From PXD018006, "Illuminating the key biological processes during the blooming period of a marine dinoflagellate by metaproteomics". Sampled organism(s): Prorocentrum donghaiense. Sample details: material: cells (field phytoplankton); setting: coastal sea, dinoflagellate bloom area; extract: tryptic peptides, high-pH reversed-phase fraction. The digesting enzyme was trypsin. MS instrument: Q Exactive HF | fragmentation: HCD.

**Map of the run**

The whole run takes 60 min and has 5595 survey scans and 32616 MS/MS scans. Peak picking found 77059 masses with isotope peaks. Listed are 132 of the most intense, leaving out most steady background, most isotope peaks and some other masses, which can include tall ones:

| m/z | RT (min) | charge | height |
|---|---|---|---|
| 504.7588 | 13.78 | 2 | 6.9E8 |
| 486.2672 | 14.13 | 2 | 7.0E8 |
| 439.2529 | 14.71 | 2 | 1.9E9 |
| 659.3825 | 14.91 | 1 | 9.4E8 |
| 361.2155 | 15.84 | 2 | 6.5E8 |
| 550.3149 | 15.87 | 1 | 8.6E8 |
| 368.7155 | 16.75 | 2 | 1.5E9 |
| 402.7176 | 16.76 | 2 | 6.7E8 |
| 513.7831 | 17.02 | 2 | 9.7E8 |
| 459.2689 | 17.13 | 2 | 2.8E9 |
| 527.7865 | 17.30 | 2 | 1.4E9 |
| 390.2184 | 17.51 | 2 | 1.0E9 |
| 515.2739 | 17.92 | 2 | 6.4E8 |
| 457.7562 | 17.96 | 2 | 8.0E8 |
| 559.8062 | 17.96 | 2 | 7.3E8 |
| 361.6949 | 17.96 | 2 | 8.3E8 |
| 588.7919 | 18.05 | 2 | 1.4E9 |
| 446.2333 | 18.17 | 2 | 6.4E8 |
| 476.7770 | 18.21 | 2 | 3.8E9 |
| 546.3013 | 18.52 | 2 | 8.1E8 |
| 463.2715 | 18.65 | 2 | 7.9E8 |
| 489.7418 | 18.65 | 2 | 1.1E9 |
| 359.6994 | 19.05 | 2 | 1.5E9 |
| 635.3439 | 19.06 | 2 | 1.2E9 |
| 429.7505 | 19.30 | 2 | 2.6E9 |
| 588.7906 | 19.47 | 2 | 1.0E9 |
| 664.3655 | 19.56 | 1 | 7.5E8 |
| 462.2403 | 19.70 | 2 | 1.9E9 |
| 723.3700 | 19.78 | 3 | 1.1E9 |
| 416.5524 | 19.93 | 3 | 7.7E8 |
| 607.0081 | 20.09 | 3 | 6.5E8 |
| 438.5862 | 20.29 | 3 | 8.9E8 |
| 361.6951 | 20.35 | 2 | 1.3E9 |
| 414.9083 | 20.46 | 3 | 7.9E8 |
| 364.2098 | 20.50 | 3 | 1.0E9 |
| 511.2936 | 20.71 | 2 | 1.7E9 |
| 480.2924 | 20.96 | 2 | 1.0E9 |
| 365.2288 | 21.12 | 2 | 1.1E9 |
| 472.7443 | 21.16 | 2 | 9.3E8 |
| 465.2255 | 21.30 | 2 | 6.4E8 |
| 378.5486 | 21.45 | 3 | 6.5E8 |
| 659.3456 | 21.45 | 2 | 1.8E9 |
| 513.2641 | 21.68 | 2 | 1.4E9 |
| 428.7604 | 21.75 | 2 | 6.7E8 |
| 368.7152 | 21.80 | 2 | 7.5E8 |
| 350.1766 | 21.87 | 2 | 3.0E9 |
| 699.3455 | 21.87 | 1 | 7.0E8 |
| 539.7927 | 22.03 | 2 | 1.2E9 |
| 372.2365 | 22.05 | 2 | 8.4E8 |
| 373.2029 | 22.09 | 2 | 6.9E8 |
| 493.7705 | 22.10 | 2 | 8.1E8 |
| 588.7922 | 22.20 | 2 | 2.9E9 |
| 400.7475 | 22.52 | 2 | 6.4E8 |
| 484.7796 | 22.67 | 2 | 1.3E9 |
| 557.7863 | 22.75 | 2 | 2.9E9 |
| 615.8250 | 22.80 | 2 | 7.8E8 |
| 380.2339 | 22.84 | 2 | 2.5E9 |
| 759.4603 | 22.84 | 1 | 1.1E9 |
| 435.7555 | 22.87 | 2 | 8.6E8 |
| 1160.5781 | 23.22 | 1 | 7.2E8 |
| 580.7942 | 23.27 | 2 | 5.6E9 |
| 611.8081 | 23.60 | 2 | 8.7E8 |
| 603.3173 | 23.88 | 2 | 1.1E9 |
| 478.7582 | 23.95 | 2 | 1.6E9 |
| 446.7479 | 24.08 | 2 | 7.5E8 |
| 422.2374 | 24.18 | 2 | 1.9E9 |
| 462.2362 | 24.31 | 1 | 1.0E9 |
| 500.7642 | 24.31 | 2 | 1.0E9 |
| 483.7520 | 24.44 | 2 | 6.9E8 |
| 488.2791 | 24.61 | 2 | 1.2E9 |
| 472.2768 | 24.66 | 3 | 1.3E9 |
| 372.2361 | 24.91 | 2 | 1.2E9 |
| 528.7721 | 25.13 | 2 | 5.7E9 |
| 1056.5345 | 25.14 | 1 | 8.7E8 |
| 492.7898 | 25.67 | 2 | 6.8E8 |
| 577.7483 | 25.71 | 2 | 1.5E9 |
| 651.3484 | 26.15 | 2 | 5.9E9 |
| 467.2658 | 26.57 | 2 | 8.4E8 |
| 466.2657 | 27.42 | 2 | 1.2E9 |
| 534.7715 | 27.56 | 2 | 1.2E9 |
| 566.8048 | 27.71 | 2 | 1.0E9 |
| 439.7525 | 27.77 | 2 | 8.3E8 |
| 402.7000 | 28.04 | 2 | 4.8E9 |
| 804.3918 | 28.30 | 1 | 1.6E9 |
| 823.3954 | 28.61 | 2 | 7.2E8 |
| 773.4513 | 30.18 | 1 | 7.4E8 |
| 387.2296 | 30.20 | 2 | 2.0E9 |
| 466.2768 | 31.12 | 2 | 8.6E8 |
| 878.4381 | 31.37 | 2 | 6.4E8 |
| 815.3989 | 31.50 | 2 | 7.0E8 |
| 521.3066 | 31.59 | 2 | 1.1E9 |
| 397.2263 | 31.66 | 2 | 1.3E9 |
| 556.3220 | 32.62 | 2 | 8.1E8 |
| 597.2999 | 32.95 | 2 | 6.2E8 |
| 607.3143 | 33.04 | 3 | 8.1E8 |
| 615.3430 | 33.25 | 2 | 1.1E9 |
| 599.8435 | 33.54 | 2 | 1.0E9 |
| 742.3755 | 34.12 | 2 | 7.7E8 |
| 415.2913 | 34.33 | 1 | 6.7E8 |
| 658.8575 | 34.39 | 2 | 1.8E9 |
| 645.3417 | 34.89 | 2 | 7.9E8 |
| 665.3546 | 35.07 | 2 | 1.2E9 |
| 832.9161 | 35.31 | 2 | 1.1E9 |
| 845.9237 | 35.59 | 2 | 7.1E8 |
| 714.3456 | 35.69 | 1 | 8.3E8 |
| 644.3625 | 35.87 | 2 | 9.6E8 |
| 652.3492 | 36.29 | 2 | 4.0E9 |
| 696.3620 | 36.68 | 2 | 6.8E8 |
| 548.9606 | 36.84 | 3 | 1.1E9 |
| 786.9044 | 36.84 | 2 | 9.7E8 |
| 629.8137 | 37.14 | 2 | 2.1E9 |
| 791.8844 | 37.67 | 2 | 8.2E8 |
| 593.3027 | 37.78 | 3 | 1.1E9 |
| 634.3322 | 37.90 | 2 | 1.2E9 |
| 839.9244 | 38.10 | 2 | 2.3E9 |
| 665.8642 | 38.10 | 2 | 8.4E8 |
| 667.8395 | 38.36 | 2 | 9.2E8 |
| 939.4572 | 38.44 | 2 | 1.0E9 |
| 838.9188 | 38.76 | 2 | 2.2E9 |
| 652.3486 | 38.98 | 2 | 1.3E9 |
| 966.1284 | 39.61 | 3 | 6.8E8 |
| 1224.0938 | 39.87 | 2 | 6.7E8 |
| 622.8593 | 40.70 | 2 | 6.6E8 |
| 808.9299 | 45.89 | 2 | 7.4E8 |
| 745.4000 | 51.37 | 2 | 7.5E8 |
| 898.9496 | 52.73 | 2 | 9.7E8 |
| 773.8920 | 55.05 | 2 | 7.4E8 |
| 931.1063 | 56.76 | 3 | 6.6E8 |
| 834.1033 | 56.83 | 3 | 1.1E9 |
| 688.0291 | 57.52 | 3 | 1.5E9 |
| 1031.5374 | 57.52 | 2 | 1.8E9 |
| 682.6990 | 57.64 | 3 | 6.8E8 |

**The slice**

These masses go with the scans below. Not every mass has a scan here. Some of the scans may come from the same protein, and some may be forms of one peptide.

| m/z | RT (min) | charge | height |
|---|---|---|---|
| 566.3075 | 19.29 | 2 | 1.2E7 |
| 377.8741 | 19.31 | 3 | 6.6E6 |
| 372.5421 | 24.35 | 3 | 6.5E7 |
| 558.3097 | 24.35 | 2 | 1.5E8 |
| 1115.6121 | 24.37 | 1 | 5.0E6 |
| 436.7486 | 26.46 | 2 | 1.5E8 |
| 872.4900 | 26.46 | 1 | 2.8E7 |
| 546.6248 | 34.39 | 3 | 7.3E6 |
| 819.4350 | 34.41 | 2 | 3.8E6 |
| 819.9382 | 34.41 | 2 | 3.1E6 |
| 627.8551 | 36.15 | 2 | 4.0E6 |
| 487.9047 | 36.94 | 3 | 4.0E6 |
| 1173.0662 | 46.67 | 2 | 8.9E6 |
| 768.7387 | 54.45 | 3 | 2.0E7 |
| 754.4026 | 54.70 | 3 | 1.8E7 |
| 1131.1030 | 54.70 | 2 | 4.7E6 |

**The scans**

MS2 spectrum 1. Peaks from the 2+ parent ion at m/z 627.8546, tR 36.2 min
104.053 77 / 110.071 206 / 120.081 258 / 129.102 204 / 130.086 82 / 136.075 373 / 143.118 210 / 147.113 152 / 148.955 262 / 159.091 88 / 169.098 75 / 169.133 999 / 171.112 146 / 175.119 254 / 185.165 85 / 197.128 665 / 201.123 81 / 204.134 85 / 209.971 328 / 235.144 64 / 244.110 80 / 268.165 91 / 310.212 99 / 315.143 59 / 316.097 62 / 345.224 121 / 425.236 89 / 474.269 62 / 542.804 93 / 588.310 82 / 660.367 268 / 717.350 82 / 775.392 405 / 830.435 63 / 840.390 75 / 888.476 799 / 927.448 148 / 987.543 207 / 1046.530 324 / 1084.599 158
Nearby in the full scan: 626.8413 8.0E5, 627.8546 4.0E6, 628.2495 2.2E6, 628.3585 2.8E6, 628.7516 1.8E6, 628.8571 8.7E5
Annotation: y_1 +R 175.119, y_3 +GL 345.224, y_4 +E 474.269, y_6 +SV 660.367, y_7 +D 775.392, y_8 +L 888.476, y_9 +V 987.543, y_10 +P 1084.599, y_10 2+ 542.804, b_2 +VA 171.112, b_3 +P 268.165, a_2 143.118, PVL internal 310.212, PVLD internal 425.236
Peptide matches:
1. VAPVLDSVEGLR - almost certain

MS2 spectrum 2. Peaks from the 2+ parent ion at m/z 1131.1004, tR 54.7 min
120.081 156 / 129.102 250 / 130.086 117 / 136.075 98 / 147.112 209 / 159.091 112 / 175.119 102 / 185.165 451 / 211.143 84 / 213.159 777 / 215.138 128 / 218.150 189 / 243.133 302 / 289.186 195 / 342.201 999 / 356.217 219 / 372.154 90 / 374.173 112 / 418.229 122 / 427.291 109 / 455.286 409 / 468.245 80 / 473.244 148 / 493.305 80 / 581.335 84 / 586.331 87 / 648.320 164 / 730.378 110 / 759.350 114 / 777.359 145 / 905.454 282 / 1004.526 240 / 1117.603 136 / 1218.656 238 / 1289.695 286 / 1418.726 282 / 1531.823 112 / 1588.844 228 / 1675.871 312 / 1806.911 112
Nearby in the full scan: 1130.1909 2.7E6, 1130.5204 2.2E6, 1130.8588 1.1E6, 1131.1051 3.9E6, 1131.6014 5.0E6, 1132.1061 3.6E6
Annotation: y_1 +K 147.112, y_2 +A 218.150, y_3 +A 289.186, y_4 +E 418.229, y_6 +TE 648.320, y_7 +E 777.359, y_8 +K 905.454, y_9 +V 1004.526, y_10 +I 1117.603, y_11 +T 1218.656, y_12 +A 1289.695, y_13 +E 1418.726, y_14 +L 1531.823, y_15 +G 1588.844, y_16 +S 1675.871, y_17 +M 1806.911, b_2 +VL 213.159, b_3 +E 342.201, b_4 +L 455.286, b_5 +M 586.331, b_7 +SG 730.378, y_1-H2O 129.102, y_1-NH3 130.086, y_7-H2O 759.350, a_2 185.165, a_4 427.291, TI internal 215.138, LE internal 243.133, LEL internal 356.217, ELM internal 374.173
Peptide matches:
1. VLELMSGLEATIVKETEEAAK - almost certain

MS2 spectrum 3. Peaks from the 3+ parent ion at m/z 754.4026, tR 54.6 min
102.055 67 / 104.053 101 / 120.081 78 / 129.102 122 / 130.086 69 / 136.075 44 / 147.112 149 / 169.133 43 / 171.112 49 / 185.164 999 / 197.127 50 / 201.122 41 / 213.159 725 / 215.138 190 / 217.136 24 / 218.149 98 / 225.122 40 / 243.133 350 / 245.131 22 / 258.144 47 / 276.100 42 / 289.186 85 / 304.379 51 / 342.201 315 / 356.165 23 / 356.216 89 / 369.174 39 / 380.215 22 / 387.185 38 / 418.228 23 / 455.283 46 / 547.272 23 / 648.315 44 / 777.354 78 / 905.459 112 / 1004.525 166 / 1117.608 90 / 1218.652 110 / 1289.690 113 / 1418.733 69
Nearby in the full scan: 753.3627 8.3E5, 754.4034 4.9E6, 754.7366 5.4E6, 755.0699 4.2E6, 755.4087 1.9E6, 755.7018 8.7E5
The same neutral mass as scan 2, at another charge and at about the same time. The peaks in common include that scan's y_6, y_7, y_8, y_9, y_10, y_11, y_12 and y_13.
Annotation: y_1 +K 147.112, y_2 +A 218.149, y_3 +A 289.186, y_4 +E 418.228, y_5 +E 547.272, y_6 +T 648.315, y_7 +E 777.354, y_8 +K 905.459, y_9 +V 1004.525, y_10 +I 1117.608, y_11 +T 1218.652, y_12 +A 1289.690, y_13 +E 1418.733, b_2 +VL 213.159, b_3 +E 342.201, b_4 +L 455.283, y_1-H2O 129.102, y_1-NH3 130.086, y_2-NH3 201.122, a_2 185.164, GL internal 171.112, TI-H2O internal 197.127, TI internal 215.138, LM-CO internal 217.136, LE-H2O internal 225.122, LE internal 243.133, LM internal 245.131, KE internal 258.144, MSG internal 276.100, LEL internal 356.216, SGLE internal 387.185, imm E 102.055, imm M 104.053
Peptide matches:
1. VLELMSGLEATIVKETEEAAK - almost certain

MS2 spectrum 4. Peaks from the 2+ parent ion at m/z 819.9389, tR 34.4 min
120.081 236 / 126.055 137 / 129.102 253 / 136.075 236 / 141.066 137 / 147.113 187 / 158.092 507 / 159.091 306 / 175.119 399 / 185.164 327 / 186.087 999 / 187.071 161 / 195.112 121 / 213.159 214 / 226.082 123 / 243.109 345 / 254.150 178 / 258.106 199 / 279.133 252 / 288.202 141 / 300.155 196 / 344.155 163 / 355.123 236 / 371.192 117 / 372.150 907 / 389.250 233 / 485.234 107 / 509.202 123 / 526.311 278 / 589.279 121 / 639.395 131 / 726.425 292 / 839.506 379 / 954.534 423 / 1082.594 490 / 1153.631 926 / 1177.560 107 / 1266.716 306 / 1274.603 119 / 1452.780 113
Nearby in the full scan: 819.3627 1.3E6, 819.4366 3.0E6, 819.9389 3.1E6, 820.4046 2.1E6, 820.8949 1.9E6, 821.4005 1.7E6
Annotation: y_1 +R 175.119, y_2 +I 288.202, y_3 +T 389.250, y_4 +H 526.311, y_5 +L 639.395, y_6 +S 726.425, y_7 +L 839.506, y_8 +D 954.534, y_9 +Q 1082.594, y_10 +A 1153.631, y_11 +I 1266.716, y_13 +GE 1452.780, b_2 +NA 186.087, b_3 +G 243.109, b_4 +E 372.150, b_5 +I 485.234, b_3-NH3 226.082, b_4-NH3 355.123, a_2 158.092, a_4 344.155, GE internal 187.071, AGE internal 258.106, GEI internal 300.155, AGEI internal 371.192
Peptide matches:
1. NAGEIAQDLSLHTIR as its M+1 isotope - almost certain

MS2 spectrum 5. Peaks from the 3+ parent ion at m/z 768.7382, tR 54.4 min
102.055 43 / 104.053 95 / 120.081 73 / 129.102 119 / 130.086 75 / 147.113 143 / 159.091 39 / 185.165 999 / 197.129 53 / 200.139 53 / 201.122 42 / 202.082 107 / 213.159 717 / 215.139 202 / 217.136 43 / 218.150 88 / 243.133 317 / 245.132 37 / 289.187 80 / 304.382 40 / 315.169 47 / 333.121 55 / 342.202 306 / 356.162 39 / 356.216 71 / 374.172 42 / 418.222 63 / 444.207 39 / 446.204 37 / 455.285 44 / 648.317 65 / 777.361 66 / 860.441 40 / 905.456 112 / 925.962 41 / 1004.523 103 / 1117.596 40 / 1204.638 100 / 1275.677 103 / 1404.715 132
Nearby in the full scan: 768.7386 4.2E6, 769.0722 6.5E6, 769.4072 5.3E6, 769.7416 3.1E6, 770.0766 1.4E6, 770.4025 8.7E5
Annotation: no ion series assigned
Peptide matches: no confident match

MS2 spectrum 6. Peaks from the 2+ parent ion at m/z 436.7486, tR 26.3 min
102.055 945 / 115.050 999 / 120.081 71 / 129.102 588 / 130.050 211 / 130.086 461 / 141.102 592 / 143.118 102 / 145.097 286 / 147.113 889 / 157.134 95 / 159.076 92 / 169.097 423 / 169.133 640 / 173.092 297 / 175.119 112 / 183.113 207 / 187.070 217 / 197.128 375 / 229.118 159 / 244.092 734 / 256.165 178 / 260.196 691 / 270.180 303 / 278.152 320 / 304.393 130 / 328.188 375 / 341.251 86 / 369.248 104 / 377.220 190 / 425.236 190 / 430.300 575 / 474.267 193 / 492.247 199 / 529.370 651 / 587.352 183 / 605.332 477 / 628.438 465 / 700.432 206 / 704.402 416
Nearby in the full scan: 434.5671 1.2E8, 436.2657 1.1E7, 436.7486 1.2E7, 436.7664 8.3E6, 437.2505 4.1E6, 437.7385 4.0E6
Annotation: y_1 +K 147.113, y_2 +M 278.152, y_3 +V 377.220, y_4 +D 492.247, y_5 +I 605.332, y_6 +V 704.402, b_2 +AP 169.097, y_1-H2O 129.102, y_1-NH3 130.086, a_2 141.102, VID internal 328.188, PVID internal 425.236
Peptide matches:
1. APVIDVMK - almost certain

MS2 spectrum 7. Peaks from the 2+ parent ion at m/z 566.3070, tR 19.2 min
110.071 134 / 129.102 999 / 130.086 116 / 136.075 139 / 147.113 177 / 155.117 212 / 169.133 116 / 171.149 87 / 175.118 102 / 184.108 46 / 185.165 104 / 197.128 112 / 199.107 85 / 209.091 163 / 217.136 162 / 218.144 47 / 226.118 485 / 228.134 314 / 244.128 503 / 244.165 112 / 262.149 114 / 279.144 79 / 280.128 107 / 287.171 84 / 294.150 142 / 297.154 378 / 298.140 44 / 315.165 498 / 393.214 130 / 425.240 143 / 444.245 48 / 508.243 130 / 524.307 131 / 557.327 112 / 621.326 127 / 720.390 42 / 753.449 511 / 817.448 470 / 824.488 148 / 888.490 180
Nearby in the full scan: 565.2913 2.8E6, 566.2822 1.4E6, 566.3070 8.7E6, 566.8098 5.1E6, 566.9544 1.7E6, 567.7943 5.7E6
Annotation: y_1 +K 147.113, y_2 +M(ox) 294.150, y_3 +V 393.214, y_4 +D 508.243, y_5 +I 621.326, y_6 +V 720.390, y_7 +P 817.448, y_8 +A 888.490, b_2 +DK 244.128, b_3 +A 315.165, y_1-H2O 129.102, y_1-NH3 130.086, y_4-CH4SO 444.245, y_5-CH4SO 557.327, y_7-CH4SO 753.449, y_8-CH4SO 824.488, b_2-H2O 226.118, b_3-H2O 297.154, b_3-NH3 298.140, a_3 287.171, PV-CO internal 169.133, PV internal 197.128, PVID internal 425.240, PVIDV internal 524.307
Peptide matches:
1. DKAPVIDVM(ox)K - almost certain

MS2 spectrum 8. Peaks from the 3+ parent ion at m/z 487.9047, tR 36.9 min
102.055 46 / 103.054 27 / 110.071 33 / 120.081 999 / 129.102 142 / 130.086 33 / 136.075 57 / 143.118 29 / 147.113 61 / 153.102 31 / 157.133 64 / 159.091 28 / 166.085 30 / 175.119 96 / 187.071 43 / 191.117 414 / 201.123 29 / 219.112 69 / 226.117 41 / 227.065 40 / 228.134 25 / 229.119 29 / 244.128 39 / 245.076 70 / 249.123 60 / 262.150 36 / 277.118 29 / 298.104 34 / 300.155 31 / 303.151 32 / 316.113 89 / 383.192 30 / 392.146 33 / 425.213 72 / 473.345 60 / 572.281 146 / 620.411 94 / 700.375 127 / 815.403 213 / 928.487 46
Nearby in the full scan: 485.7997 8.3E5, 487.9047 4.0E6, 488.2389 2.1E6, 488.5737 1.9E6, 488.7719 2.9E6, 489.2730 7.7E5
Annotation: y_1 +R 175.119, y_2 +S 262.150, y_3 +Y 425.213, y_4 +F 572.281, y_5 +K 700.375, y_6 +D 815.403, y_7 +I 928.487, b_2 +AF 219.112, a_2 191.117, DA internal 187.071, ID-CO internal 201.123, ED-H2O internal 227.065, ID internal 229.119, DK internal 244.128, ED internal 245.076, FE-CO internal 249.123, FE internal 277.118, EDA-H2O internal 298.104, DAI internal 300.155, EDA internal 316.113, FED internal 392.146, imm E 102.055, imm F 120.081, imm Y 136.075
Peptide matches:
1. AFEDAIDKFYSR - almost certain

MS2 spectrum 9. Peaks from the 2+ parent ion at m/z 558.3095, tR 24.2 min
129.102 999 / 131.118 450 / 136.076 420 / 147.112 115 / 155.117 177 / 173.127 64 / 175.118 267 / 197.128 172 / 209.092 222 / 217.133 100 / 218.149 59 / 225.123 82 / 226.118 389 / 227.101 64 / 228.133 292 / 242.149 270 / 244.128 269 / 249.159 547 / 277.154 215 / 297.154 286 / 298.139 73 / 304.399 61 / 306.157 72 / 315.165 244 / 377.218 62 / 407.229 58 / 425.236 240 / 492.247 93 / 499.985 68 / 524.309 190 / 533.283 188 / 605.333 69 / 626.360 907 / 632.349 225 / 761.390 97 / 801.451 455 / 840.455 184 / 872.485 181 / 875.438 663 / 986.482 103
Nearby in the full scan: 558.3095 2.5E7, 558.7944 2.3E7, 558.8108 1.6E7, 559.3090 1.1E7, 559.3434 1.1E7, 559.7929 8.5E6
Relative to scan 7, this peptide measures about 16.00 Da lighter. Shared peaks include that scan's b_2, b_3 and y_1. Shifted by that mass: scan 7's y_3 to 377.218, y_4 to 492.247, y_5 to 605.333, y_7 to 801.451, y_8 to 872.485.
Annotation: y_1 +K 147.112, y_3 +VM 377.218, y_4 +D 492.247, y_5 +I 605.333, y_7 +PV 801.451, y_8 +A 872.485, b_2 +DK 244.128, b_3 +A 315.165, y_1-H2O 129.102, b_2-H2O 226.118, b_2-NH3 227.101, b_3-H2O 297.154, b_3-NH3 298.139, PVID internal 425.236, PVIDV internal 524.309
Peptide matches:
1. DKAPVIDVMK - almost certain

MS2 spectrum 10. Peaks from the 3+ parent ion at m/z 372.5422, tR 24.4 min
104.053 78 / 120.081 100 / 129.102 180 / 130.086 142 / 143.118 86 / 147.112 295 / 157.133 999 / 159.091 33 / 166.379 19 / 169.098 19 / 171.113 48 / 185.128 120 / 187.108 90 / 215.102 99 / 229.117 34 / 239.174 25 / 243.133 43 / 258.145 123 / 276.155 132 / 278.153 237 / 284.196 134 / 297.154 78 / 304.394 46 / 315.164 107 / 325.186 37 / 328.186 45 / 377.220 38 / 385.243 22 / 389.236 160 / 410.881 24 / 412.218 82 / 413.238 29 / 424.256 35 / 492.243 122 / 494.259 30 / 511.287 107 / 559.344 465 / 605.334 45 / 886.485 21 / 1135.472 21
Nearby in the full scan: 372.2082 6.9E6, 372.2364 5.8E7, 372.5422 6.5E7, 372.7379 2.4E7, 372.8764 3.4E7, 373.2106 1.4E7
Same neutral mass as scan 9, in a different charge state and at about the same time. The peaks in common include scan 9's b_3, y_1, y_3, y_4 and y_5.
Annotation: y_1 +K 147.112, y_2 +M 278.153, y_3 +V 377.220, y_4 +D 492.243, y_5 +I 605.334, b_3 +DKA 315.164, b_4 +P 412.218, b_5 +V 511.287, y_1-H2O 129.102, y_1-NH3 130.086, b_3-H2O 297.154, b_5-NH3 494.259, VID internal 328.186, imm M 104.053
Peptide matches:
1. DKAPVIDVMK - almost certain

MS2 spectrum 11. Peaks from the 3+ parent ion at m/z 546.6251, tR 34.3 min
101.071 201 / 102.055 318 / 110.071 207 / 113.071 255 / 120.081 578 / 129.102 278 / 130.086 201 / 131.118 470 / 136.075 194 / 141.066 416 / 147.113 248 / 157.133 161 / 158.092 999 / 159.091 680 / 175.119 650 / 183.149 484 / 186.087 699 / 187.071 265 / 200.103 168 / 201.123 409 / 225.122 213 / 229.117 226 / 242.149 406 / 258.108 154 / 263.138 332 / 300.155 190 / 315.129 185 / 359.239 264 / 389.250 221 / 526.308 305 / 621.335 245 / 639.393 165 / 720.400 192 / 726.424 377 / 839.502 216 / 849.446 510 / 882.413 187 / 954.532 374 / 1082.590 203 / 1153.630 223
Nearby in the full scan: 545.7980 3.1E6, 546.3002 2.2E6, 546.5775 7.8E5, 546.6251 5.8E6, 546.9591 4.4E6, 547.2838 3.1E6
Annotation: y_1 +R 175.119, y_3 +TI 389.250, y_4 +H 526.308, y_5 +L 639.393, y_6 +S 726.424, y_7 +L 839.502, y_8 +D 954.532, y_9 +Q 1082.590, y_10 +A 1153.630, b_2 +NA 186.087, a_2 158.092, AGE internal 258.108, GEI internal 300.155, AQD internal 315.129, imm Q 101.071, imm E 102.055, imm H 110.071
Peptide matches:
1. NAGEIAQDLSLHTIR - almost certain

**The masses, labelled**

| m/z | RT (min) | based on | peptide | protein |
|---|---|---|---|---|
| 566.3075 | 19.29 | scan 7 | DKAPVIDVM(ox)K | Large ribosomal subunit protein uL15/eL18 domain-containing protein (A0ABN9SAV6) |
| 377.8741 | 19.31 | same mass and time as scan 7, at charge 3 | DKAPVIDVM(ox)K | Large ribosomal subunit protein uL15/eL18 domain-containing protein (A0ABN9SAV6) |
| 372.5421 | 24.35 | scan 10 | DKAPVIDVMK | Large ribosomal subunit protein uL15/eL18 domain-containing protein (A0ABN9SAV6) |
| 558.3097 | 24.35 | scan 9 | DKAPVIDVMK | Large ribosomal subunit protein uL15/eL18 domain-containing protein (A0ABN9SAV6) |
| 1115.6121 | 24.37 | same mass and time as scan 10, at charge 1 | DKAPVIDVMK | Large ribosomal subunit protein uL15/eL18 domain-containing protein (A0ABN9SAV6) |
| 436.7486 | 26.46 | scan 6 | APVIDVMK | Large ribosomal subunit protein uL15/eL18 domain-containing protein (A0ABN9SAV6) |
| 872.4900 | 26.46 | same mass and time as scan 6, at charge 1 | APVIDVMK | Large ribosomal subunit protein uL15/eL18 domain-containing protein (A0ABN9SAV6) |
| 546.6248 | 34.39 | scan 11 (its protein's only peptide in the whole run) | NAGEIAQDLSLHTIR | ADP-ribosylation factor-like protein 5B (A0ABN9XAN9) (rests on one peptide) |
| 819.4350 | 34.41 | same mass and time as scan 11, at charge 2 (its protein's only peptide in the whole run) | NAGEIAQDLSLHTIR | ADP-ribosylation factor-like protein 5B (A0ABN9XAN9) (rests on one peptide) |
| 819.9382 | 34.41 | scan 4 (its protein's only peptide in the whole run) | NAGEIAQDLSLHTIR as its M+1 isotope | ADP-ribosylation factor-like protein 5B (A0ABN9XAN9) (rests on one peptide) |
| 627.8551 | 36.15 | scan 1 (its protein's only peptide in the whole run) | VAPVLDSVEGLR | D-isomer specific 2-hydroxyacid dehydrogenase NAD-binding domain-containing protein (A0ABN9UMR1) (rests on one peptide) |
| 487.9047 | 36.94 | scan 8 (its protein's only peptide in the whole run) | AFEDAIDKFYSR | Hexosyltransferase (A0ABN9X1P6) (rests on one peptide) |
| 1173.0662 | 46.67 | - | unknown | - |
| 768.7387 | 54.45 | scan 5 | unknown | - |
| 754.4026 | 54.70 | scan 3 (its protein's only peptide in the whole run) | VLELMSGLEATIVKETEEAAK | Uncharacterized protein (A0ABN9TEM3) (rests on one peptide) |
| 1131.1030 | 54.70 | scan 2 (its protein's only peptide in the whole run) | VLELMSGLEATIVKETEEAAK | Uncharacterized protein (A0ABN9TEM3) (rests on one peptide) |

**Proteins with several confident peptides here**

- Scans 6, 7, 9 and 10: 2 peptides of Large ribosomal subunit protein uL15/eL18 domain-containing protein (PCOR1329_LOCUS27541, A0ABN9SAV6, Prorocentrum cordatum). These scans cover residues 153-162 of its 205 residues.